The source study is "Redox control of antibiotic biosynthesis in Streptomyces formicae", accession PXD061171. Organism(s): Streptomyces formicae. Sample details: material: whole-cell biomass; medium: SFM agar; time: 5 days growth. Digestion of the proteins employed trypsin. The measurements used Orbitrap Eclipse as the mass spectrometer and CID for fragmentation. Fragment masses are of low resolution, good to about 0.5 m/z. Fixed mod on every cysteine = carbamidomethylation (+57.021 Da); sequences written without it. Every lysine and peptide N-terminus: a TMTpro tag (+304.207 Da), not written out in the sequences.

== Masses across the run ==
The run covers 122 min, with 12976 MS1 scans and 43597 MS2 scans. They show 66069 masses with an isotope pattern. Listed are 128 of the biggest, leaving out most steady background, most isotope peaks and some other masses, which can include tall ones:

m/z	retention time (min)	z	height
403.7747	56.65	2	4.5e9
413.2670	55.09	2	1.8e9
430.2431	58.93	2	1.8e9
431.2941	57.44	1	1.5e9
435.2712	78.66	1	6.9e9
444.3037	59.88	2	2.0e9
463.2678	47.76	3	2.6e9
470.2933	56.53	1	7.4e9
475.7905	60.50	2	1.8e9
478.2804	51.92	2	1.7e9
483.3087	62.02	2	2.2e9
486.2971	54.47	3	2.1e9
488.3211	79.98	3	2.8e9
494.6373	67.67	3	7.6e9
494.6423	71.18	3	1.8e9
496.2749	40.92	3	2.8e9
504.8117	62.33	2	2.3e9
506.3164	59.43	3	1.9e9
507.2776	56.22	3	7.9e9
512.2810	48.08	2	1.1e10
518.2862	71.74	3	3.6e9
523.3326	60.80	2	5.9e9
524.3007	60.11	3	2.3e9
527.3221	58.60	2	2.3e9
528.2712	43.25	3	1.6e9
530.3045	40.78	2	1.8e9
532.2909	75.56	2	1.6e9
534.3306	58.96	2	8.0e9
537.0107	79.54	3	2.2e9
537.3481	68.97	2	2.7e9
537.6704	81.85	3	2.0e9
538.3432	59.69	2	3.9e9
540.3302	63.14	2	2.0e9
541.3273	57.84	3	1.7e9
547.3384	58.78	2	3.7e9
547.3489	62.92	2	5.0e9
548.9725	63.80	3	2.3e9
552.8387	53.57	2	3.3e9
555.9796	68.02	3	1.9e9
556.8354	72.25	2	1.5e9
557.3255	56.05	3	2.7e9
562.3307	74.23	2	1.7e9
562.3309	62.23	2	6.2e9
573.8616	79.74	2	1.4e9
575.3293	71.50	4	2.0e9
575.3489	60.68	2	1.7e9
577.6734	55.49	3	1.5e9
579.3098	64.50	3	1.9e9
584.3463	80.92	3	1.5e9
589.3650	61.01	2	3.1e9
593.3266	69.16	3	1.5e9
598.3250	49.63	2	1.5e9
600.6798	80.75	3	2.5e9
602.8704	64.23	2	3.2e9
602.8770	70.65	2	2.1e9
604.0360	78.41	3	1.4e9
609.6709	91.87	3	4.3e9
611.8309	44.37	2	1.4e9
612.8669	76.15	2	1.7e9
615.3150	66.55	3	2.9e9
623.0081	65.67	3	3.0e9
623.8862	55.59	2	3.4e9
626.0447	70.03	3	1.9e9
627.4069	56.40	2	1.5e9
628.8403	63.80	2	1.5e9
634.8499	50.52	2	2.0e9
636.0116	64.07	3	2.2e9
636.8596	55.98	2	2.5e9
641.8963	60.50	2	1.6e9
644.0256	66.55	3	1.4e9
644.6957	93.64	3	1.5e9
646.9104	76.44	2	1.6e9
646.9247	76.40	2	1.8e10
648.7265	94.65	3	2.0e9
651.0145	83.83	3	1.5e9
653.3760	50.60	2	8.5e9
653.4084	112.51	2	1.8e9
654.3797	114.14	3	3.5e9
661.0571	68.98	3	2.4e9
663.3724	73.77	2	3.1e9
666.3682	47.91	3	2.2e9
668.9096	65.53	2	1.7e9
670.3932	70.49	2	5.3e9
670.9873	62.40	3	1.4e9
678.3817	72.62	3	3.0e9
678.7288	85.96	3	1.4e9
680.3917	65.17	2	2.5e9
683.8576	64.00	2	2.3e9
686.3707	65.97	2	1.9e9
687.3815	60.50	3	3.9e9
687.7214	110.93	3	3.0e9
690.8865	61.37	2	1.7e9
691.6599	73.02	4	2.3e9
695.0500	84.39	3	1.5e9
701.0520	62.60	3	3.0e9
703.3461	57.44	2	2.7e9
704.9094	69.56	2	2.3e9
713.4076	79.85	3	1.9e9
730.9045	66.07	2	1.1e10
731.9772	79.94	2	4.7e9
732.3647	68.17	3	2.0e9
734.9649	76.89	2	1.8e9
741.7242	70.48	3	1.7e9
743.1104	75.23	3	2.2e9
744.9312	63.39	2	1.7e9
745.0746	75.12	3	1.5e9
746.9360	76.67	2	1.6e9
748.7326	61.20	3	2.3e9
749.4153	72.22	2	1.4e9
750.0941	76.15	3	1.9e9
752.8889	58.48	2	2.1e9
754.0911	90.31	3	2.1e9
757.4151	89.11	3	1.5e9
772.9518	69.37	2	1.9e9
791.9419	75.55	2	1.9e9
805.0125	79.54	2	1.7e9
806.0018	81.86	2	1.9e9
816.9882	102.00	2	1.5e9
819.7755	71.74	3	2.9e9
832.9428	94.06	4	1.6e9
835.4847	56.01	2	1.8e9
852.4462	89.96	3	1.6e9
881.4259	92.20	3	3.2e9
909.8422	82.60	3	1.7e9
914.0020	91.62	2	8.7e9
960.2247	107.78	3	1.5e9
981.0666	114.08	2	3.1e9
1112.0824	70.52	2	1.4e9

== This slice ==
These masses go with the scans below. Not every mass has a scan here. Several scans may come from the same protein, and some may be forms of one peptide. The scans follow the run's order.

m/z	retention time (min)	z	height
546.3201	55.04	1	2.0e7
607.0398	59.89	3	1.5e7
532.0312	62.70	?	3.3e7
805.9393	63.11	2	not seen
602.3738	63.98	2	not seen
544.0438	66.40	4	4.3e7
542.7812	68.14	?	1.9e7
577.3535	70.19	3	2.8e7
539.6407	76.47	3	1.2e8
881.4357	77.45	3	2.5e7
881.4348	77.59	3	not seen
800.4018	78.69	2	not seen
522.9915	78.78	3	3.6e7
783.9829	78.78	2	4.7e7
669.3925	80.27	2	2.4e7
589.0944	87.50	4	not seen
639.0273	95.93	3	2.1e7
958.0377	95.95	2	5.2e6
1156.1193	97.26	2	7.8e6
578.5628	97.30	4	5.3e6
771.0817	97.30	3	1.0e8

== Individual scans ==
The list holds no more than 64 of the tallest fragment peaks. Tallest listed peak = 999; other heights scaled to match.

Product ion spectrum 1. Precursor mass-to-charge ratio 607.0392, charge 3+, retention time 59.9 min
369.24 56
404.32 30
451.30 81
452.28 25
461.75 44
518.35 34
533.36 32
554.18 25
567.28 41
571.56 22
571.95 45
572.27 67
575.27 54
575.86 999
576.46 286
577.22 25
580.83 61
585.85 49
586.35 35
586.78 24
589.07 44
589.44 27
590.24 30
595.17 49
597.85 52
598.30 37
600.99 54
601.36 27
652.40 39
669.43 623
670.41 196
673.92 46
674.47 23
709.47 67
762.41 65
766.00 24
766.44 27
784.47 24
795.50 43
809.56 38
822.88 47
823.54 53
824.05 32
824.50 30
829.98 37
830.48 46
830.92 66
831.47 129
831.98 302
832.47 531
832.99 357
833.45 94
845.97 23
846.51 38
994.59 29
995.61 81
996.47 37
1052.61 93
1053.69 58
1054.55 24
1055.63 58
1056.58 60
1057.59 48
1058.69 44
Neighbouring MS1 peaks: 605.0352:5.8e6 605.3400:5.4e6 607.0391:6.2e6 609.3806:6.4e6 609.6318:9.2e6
Explained peaks: 575.86 b5 2+ | 669.43 y6 | 670.41 y6 M+1 | 572.27 y5 | 784.47 y7
Assignment: KGQLDPVALNR
Confidence: 0.99
Next best: -

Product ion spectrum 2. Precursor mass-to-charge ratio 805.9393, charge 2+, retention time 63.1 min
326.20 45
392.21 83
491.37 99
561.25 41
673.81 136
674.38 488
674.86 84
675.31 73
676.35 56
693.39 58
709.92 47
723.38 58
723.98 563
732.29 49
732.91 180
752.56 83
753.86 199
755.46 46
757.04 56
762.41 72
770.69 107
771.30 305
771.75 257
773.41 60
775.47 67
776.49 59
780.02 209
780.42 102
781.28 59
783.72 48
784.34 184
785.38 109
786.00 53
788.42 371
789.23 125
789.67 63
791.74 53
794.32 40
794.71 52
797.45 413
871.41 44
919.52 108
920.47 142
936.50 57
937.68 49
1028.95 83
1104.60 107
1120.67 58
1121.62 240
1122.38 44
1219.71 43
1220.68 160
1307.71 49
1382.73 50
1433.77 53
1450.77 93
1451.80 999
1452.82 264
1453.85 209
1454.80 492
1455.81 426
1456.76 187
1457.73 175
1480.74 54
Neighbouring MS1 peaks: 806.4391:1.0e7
Explained peaks: 673.81 b10 2+ | 919.52 b6-NH3 | 780.42 b5 | 491.37 b2 or y4 | 752.56 a5 | 392.21 b1 | 762.41 b5-H2O | 781.28 b5 M+1 | 693.39 b4 | 936.50 b6 | 1219.71 y11
Assignment: SVTTSRPSPEVF
Confidence: 0.85
Next best: -

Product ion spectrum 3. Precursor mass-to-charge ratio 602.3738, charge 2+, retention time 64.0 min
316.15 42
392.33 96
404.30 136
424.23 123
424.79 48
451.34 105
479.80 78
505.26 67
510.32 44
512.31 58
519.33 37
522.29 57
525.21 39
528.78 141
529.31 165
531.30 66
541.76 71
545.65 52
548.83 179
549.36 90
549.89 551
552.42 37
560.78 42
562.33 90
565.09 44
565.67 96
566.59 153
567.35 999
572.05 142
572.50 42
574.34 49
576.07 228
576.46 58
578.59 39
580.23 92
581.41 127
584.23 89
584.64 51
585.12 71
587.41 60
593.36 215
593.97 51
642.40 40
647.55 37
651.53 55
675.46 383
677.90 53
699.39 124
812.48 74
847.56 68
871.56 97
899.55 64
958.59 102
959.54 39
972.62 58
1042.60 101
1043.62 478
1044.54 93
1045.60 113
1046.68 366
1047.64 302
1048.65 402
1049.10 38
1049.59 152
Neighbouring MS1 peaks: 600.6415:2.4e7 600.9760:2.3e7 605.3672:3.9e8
Explained peaks: 675.46 b4 | 593.36 prec-H2O 2+ | 529.31 y5 | 699.39 y7 | 871.56 b6 | 392.33 b1 | 562.33 b3 | 812.48 y8 | 505.26 b2 | 972.62 b7 | 512.31 y5-NH3 | 316.15 y3-NH3 | 642.40 y6
Assignment: SLGIPVTGR
Confidence: 0.90
Next best: -

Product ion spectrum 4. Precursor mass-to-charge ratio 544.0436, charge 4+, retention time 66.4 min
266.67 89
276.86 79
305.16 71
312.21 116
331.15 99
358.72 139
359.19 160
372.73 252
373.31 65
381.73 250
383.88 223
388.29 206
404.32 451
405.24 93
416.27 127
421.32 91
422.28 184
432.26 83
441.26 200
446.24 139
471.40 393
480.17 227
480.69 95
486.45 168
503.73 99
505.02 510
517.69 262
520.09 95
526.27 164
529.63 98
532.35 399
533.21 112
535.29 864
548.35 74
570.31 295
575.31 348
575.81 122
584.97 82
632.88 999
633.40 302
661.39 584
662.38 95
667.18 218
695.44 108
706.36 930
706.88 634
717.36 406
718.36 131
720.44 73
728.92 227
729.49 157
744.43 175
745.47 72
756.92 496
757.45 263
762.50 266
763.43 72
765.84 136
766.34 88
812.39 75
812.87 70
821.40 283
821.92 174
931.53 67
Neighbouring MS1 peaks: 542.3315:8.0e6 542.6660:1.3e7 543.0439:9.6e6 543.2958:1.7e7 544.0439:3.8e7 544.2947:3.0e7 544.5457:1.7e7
Explained peaks: 632.88 y7 2+ | 706.36 y8 2+ | 661.39 b3 | 505.02 y9 3+ | 756.92 y9 2+ | 404.32 b1 | 717.36 y5 | 532.35 b2 | 471.40 y8 3+ | 575.31 y6 2+ | 570.31 y4 | 821.40 y10 2+ | 762.50 b4 | 728.92 b7 2+ | 441.26 y3 | 744.43 b4-H2O | 359.19 y5 2+ | 718.36 y5 M+1 | 312.21 y2 | 533.21 b2 M+1 | 662.38 b3 M+1 | 405.24 b1 M+1 | 812.39 y10-H2O 2+ | 763.43 b4 M+1 | 931.53 b10 2+
Assignment: VQETFDKFEEHR
Confidence: 0.99
Next best: -

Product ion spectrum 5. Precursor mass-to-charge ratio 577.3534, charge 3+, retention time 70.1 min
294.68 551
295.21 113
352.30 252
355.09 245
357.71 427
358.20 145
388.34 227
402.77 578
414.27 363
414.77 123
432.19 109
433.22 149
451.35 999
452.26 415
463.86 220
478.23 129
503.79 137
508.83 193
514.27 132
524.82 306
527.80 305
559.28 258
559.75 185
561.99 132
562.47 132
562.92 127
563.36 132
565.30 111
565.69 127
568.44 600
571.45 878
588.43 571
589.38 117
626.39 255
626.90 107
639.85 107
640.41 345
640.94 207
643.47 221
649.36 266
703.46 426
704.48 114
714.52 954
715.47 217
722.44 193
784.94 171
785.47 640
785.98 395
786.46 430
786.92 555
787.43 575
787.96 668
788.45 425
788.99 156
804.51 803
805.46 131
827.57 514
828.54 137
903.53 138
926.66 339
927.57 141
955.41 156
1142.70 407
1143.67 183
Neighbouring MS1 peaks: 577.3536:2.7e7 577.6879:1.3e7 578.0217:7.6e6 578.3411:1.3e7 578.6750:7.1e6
Explained peaks: 451.35 y1 | 714.52 b5 | 571.45 prec-H2O 3+ | 804.51 y4 | 402.77 y4 2+ | 588.43 y2 | 827.57 b6 | 357.71 b5 2+ | 703.46 y3 | 1142.70 b9 | 414.27 b6 2+ | 640.41 b10 2+ | 926.66 b7 | 649.36 y9 2+ | 352.30 y3 2+ | 643.47 b4 | 463.86 b7 2+ | 715.47 b5 M+1 | 508.83 y6 2+ | 1143.67 b9 M+1 | 433.22 b2 | 927.57 b7 M+1 | 903.53 y5 | 828.54 b6 M+1 | 514.27 b8 2+ | 805.46 y4 M+1 | 589.38 y2 M+1 | 704.48 y3 M+1
Assignment: GAPLALVTDHK
Confidence: 0.99
Next best: -

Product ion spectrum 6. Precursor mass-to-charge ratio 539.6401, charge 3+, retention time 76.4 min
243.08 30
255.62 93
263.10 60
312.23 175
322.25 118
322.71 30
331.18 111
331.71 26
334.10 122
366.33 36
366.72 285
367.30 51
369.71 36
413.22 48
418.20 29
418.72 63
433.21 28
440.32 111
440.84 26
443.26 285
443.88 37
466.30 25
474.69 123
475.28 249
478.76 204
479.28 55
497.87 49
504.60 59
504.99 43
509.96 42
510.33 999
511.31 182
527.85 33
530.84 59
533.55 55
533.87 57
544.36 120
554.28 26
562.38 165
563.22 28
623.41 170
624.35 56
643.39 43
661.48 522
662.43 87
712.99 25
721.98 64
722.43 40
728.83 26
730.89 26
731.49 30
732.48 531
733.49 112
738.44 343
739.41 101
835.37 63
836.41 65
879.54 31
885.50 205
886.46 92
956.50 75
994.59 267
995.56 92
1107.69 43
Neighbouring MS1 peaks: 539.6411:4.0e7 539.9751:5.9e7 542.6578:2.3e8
Explained peaks: 510.33 y4 | 732.48 b5 | 661.48 b4 | 738.44 y6 | 443.26 y7 2+ | 994.59 b7 | 475.28 b2 | 885.50 y7 | 478.76 y8 2+ | 511.31 y4 M+1 | 312.23 y2 | 623.41 y5 | 562.38 b3 | 544.36 b3-H2O | 733.49 b5 M+1 | 440.32 b6 2+ | 739.41 y6 M+1 | 255.62 y4 2+ | 886.46 y7 M+1 | 995.56 b7 M+1 | 662.43 b4 M+1 | 956.50 y8 | 721.98 b11 2+ | 624.35 y5 M+1 | 497.87 b7 2+ | 413.22 y3 | 1107.69 b8 | 369.71 y6 2+ | 879.54 b6 | 563.22 b3 M+1
Assignment: GLSVAFDLPTHR
Confidence: 0.99
Next best: -

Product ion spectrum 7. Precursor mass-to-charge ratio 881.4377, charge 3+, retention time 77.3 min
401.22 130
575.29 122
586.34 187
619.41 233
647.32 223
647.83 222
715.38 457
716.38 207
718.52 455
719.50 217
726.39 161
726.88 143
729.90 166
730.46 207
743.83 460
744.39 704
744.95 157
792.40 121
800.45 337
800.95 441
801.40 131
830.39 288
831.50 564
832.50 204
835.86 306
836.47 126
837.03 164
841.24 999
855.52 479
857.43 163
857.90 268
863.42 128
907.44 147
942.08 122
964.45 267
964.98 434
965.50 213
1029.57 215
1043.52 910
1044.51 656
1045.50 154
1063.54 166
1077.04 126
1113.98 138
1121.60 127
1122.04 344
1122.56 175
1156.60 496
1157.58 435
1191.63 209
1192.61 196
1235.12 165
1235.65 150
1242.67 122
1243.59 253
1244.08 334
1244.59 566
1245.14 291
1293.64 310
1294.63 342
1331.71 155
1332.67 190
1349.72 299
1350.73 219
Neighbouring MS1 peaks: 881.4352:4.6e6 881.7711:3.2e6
Explained peaks: 1043.52 y10 | 1044.51 y10 M+1 | 831.50 b5 | 1156.60 y11 | 743.83 b11 2+ | 715.38 y7 | 718.52 b4 | 1157.58 y11 M+1 | 964.98 b15 2+ | 1122.04 b19 2+ | 800.45 b12 2+ | 1293.64 y12 | 1349.72 b10 | 830.39 y8 | 619.41 b3 | 647.32 y12 2+ | 1350.73 b10 M+1 | 719.50 b4 M+1 | 1191.63 b8 | 716.38 y7 M+1 | 832.50 b5 M+1 | 1192.61 b8 M+1 | 586.34 y6 | 857.43 b13 2+ | 726.39 y14 2+ | 1331.71 b10-H2O | 401.22 y3
Assignment: WGAVICAESAHINVDEGGAPER
Confidence: 0.99
Next best: -

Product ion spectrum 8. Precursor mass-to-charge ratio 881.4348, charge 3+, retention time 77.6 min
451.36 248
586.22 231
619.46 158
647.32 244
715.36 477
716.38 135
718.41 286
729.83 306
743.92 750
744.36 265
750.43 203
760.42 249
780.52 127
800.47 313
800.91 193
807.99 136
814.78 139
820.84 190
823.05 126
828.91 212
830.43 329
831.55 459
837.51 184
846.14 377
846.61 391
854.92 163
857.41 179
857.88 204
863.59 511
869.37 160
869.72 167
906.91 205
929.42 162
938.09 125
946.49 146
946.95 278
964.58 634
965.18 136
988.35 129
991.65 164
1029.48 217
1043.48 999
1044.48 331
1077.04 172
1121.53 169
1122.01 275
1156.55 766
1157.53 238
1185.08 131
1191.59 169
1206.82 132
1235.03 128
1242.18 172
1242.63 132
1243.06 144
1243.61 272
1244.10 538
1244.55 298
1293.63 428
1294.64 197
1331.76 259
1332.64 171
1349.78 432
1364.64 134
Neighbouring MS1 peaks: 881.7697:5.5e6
The same precursor as scan 7 and at about the same time. The peaks in common include that scan's b15 2+, y6, y7, y8, y10, y11, y12 and y12 2+.
Explained peaks: 1043.48 y10 | 1156.55 y11 | 743.92 b11 2+ | 964.58 b15 2+ | 715.36 y7 | 831.55 b5 | 1349.78 b10 | 1293.63 y12 | 1044.48 y10 M+1 | 830.43 y8 | 800.47 b12 2+ | 718.41 b4 | 1331.76 b10-H2O | 647.32 y12 2+ | 1157.53 y11 M+1 | 586.22 y6 | 1029.48 b16 2+ | 1294.64 y12 M+1 | 857.41 b13 2+ | 1332.64 b10-H2O M+1 | 1191.59 b8 | 1121.53 b19 2+ | 991.65 b6 | 929.42 y9 | 619.46 b3 | 716.38 y7 M+1 | 1364.64 y13
Assignment: WGAVICAESAHINVDEGGAPER
Confidence: 0.99
Next best: -

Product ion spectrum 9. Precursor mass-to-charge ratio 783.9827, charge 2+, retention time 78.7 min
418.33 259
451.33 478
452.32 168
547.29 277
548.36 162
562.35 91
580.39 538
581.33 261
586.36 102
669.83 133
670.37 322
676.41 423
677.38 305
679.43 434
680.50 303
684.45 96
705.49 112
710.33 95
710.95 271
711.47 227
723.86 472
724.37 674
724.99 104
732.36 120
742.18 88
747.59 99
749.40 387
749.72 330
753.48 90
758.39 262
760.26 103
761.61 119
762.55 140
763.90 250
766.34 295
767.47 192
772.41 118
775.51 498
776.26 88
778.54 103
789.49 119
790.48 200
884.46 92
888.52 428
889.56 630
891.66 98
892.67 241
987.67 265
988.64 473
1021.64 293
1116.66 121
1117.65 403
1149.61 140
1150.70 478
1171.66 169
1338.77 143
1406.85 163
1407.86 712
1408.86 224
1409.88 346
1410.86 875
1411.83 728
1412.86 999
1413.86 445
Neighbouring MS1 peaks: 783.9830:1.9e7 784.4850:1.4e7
Explained peaks: 580.39 y2 | 451.33 y1 | 679.43 y3 | 888.52 b5 | 676.41 b3 | 547.29 b2 | 987.67 b6 | 581.33 y2 M+1 | 418.33 b1 | 452.32 y1 M+1 | 1149.61 y7 | 1116.66 b7 | 789.49 b4 | 778.54 y4 | 891.66 y5 | 562.35 y2-H2O
Assignment: LEEIVVEK
Confidence: 0.99
Next best: -

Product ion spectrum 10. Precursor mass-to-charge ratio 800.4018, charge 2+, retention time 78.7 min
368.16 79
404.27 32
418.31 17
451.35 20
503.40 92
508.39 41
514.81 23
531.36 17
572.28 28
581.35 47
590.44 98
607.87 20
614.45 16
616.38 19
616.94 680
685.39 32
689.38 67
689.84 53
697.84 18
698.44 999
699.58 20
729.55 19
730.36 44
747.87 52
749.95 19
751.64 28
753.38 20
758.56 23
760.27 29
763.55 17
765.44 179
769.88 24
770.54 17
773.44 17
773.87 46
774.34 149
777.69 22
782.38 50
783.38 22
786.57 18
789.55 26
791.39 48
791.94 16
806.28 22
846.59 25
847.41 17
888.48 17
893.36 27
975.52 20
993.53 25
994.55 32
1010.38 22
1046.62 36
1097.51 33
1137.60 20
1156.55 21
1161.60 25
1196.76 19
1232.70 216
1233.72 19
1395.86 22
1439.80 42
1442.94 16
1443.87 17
Explained peaks: 1232.70 b10 | 774.34 b5 | 590.44 b3 | 503.40 b2 | 368.16 y2 | 791.39 prec-H2O 2+ | 1046.62 b8 | 1097.51 y10 | 404.27 b1 | 993.53 y9-NH3 | 1161.60 b9 | 1395.86 b11 | 1010.38 y9 | 1233.72 b10 M+1
Assignment: VVSPSNSADAYW
Confidence: 0.99
Next best: -

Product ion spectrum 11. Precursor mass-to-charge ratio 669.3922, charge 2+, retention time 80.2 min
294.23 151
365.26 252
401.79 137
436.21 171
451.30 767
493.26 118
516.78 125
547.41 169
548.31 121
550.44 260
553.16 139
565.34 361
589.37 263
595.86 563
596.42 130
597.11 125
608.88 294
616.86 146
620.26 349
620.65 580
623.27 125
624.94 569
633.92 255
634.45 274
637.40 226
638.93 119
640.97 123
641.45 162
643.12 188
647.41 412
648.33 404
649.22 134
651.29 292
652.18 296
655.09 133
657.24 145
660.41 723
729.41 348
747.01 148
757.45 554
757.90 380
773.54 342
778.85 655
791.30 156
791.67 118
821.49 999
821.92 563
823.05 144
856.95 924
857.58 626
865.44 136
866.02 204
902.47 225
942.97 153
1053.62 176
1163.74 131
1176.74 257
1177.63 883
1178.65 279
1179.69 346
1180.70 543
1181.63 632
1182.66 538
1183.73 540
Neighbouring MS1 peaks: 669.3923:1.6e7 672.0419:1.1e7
Explained peaks: 565.34 b2 | 773.54 y7 | 902.47 y8 | 436.21 b1 | 547.41 y5 or b2-H2O | 791.30 b4 | 1163.74 b8
Assignment: MEILGTTLR
Confidence: 0.90
Next best: -

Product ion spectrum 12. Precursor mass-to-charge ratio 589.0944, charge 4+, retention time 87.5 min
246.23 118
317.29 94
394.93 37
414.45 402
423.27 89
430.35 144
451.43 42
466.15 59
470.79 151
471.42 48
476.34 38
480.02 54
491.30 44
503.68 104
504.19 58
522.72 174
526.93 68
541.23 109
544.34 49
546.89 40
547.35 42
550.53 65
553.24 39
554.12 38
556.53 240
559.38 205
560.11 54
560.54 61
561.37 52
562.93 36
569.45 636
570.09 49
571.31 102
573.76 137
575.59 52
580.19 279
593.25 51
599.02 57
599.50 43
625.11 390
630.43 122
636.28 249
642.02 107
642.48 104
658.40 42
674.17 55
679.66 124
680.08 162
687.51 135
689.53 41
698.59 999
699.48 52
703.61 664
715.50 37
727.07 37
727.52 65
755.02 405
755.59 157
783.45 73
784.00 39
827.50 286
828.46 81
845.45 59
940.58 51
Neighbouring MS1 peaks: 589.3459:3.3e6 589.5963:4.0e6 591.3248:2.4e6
Explained peaks: 698.59 b10 2+ | 755.02 b11 2+ | 625.11 b9 2+ | 827.50 y9-H2O | 580.19 y17 3+ | 559.38 y5 | 470.79 y10-H2O 2+ | 430.35 y4 | 687.51 y7 | 630.43 y6 | 246.23 y2 | 642.48 y13-H2O 2+ | 317.29 y3 | 423.27 y9 2+ | 526.93 b7 2+ | 845.45 y9 | 480.02 y10 2+ | 940.58 y10-H2O | 715.50 b4
Assignment: LVVVHEAPVFLGTGAEIAAR
Confidence: 0.99
Next best: -

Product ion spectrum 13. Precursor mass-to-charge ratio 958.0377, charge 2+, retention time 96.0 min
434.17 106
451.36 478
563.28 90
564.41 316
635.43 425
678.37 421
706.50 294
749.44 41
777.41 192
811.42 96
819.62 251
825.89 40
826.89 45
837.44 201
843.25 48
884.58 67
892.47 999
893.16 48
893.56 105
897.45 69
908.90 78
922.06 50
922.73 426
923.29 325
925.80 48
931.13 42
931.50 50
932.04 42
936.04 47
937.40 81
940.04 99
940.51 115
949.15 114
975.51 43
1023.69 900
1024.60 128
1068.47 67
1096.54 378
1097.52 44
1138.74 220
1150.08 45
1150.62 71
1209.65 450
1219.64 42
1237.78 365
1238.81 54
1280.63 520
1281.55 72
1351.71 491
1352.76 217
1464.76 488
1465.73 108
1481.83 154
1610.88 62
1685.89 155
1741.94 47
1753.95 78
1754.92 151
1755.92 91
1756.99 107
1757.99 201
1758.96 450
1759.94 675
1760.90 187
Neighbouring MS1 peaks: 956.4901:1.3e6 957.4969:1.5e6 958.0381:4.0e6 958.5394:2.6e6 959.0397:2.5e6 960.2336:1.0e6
Explained peaks: 892.47 b5 | 1023.69 y7 | 1280.63 b9 | 1351.71 b10 | 1464.76 b11 | 451.36 y1 | 1209.65 b8 | 635.43 y3 | 678.37 b3 | 1096.54 b7 | 1237.78 y9 | 564.41 y2 | 706.50 y4 | 819.62 y5 | 1138.74 y8 | 1352.76 y10 | 777.41 b4 | 1481.83 y11 | 1024.60 y7 M+1 | 949.15 prec-H2O 2+ | 1465.73 b11 M+1 | 434.17 b1 | 563.28 b2 | 1281.55 b9 M+1 | 1068.47 a7 | 1238.81 y9 M+1 | 931.50 b6-H2O | 1097.52 b7 M+1 | 1219.64 y9-H2O | 749.44 a4
Assignment: EEDVDGFLAALK
Confidence: 0.99
Next best: -

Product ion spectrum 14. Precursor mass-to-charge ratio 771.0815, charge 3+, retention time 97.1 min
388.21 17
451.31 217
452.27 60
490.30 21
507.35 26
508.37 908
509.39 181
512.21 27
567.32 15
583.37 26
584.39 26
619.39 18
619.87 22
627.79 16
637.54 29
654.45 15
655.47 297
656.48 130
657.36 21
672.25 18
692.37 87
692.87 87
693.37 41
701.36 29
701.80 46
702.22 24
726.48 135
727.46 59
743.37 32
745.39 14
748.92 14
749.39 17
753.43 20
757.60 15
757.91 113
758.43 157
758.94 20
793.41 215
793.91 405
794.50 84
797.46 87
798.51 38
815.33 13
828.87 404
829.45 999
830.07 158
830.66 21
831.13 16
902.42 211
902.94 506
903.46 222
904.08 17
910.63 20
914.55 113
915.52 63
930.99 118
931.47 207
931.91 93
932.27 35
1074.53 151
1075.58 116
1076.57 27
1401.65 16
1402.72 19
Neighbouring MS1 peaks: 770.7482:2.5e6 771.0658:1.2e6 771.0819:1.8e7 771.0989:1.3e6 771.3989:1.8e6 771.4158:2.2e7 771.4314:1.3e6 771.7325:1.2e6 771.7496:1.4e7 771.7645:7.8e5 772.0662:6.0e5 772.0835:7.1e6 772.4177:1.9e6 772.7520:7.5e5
Explained peaks: 508.37 y2 | 902.94 b13 2+ | 828.87 b12 2+ | 655.47 y3 | 451.31 y1 | 793.41 b11 2+ | 509.39 y2 M+1 | 1074.53 b6 | 726.48 y4 | 656.48 y3 M+1 | 930.99 b14 2+ | 1075.58 b6 M+1 | 914.55 b5 | 757.91 b10 2+ | 692.37 b9-H2O 2+ | 797.46 y5 or b4-H2O | 915.52 b5 M+1 | 452.27 y1 M+1 | 727.46 y4 M+1 | 701.36 b9 2+ | 490.30 y2-H2O | 910.63 y6 | 1401.65 b9 | 567.32 b2
Assignment: DFTFVCPTEIAAFGK
Confidence: 0.99
Next best: -

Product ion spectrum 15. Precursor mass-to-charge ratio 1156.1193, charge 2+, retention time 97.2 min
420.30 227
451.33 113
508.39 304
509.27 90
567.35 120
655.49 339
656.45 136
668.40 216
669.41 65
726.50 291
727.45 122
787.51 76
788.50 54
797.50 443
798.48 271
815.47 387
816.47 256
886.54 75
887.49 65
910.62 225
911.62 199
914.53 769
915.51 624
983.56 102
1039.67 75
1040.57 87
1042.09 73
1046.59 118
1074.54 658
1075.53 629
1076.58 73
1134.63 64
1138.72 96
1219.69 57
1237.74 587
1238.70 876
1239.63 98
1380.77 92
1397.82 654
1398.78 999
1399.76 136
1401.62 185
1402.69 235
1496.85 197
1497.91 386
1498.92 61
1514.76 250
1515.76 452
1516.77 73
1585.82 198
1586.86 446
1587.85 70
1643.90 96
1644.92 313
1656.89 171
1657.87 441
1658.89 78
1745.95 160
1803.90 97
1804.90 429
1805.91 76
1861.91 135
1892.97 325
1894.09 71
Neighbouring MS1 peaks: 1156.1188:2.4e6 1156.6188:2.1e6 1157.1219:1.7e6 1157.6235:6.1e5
The same neutral mass as scan 14, at another charge and at about the same time. Recurring here: scan 14's b5, b6, b9, y1, y2, y3, y4 and y6.
Explained peaks: 914.53 b5 | 1074.54 b6 | 1397.82 y10 | 1237.74 y9 | 797.50 y5 | 815.47 b4 | 655.49 y3 | 508.39 y2 | 726.50 y4 | 798.48 y5 M+1 | 816.47 b4 M+1 | 1514.76 b10 | 420.30 b1 | 910.62 y6 | 668.40 b3 | 1585.82 b11 | 1496.85 y11 | 1401.62 b9 | 1656.89 b12 | 656.45 y3 M+1 | 727.45 y4 M+1 | 567.35 b2 | 1046.59 a6 | 451.33 y1 | 1803.90 b13 | 1643.90 y12 | 1380.77 y10-NH3 | 509.27 y2 M+1 | 787.51 a4 | 886.54 a5 | 1039.67 y7 | 669.41 b3 M+1 | 1219.69 y9-H2O
Assignment: DFTFVCPTEIAAFGK
Confidence: 0.99
Next best: -

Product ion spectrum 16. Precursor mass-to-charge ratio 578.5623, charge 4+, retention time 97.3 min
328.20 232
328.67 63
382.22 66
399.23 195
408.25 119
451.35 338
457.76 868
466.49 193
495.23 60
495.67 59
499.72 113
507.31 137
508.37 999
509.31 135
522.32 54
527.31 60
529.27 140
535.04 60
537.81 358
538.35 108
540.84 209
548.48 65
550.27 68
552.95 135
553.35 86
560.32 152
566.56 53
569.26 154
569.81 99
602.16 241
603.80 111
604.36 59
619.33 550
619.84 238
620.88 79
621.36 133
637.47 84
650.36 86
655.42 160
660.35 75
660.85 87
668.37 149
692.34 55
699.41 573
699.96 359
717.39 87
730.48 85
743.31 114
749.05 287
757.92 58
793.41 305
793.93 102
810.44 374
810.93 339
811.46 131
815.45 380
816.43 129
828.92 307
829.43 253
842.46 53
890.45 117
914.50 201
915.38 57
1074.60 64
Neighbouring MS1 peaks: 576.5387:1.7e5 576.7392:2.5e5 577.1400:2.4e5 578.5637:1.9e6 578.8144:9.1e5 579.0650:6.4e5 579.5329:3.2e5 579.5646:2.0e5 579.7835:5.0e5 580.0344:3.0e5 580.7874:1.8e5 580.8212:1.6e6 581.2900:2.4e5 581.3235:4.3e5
The same neutral mass as scan 14, in a different charge state and at about the same time. Shared peaks include scan 14's b5, b6, b10 2+, b11 2+, b12 2+, y1, y2 and y3.
Explained peaks: 508.37 y2 | 457.76 b5 2+ | 699.41 y10 2+ | 619.33 y9 2+ | 815.45 b4 | 537.81 b6 2+ | 451.35 y1 | 828.92 b12 2+ | 793.41 b11 2+ | 749.05 y11 2+ or b10-H2O 2+ | 328.20 y3 2+ | 914.50 b5 | 655.42 y3 | 668.37 b3 | 509.31 y2 M+1 | 816.43 b4 M+1 | 650.36 b3-H2O | 1074.60 b6 | 757.92 b10 2+ | 915.38 b5 M+1 | 692.34 b9-H2O 2+
Assignment: DFTFVCPTEIAAFGK
Confidence: 0.99
Next best: -

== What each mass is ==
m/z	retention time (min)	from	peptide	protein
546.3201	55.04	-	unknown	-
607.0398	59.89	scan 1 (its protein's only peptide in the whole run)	KGQLDPVALNR	Putative conserved protein, contains double-stranded beta-helix domain (A0A291QMX6) (rests on one peptide)
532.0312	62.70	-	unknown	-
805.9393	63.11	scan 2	SVTTSRPSPEVF	DUF194, DegV family (A0A291Q8F6)
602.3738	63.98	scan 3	SLGIPVTGR	DNA 3'-5' helicase (A0A291QHL9)
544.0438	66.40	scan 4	VQETFDKFEEHR	DNA 3'-5' helicase (A0A291QHL9)
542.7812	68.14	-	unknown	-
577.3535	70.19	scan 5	GAPLALVTDHK	DNA 3'-5' helicase (A0A291QHL9)
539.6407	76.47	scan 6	GLSVAFDLPTHR	methylmalonyl-CoA mutase (A0A291Q1Q7)
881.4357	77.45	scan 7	WGAVICAESAHINVDEGGAPER	Low-specificity L-threonine aldolase (A0A291Q2E9)
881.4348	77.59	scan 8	WGAVICAESAHINVDEGGAPER	Low-specificity L-threonine aldolase (A0A291Q2E9)
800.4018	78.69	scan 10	VVSPSNSADAYW	Pyruvate dehydrogenase E1 component beta subunit (A0A291QC07)
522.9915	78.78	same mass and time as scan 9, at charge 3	LEEIVVEK	DUF194, DegV family (A0A291Q8F6)
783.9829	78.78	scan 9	LEEIVVEK	DUF194, DegV family (A0A291Q8F6)
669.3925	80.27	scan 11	MEILGTTLR	Lactoylglutathione lyase-related lyase (A0A291QK87)
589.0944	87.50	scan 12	LVVVHEAPVFLGTGAEIAAR	Pyruvate dehydrogenase E1 component beta subunit (A0A291QC07)
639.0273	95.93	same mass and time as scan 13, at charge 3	EEDVDGFLAALK	Low-specificity L-threonine aldolase (A0A291Q2E9)
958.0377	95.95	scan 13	EEDVDGFLAALK	Low-specificity L-threonine aldolase (A0A291Q2E9)
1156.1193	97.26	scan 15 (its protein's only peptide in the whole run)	DFTFVCPTEIAAFGK	Alkyl hydroperoxide reductase C (A0A291QF84) (rests on one peptide)
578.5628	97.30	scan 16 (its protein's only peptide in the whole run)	DFTFVCPTEIAAFGK	Alkyl hydroperoxide reductase C (A0A291QF84) (rests on one peptide)
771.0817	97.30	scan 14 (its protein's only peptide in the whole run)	DFTFVCPTEIAAFGK	Alkyl hydroperoxide reductase C (A0A291QF84) (rests on one peptide)

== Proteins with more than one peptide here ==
- Scans 2 and 9: 2 peptides of DUF194, DegV family (KY5_2686c, A0A291Q8F6). These scans cover residues 83-94 and 237-244 of its 305 residues.
- Scans 3, 4 and 5: 3 peptides of DNA 3'-5' helicase (KY5_6030c, A0A291QHL9). These scans cover residues 25-36, 360-370 and 519-527 of its 727 residues.
- Scans 7, 8 and 13: 2 peptides of Low-specificity L-threonine aldolase (KY5_0903c, A0A291Q2E9). These scans cover residues 98-119 and 348-359 of its 364 residues.
- Scans 10 and 12: 2 peptides of Pyruvate dehydrogenase E1 component beta subunit (KY5_4134, A0A291QC07). These scans cover residues 147-158 and 258-277 of its 326 residues.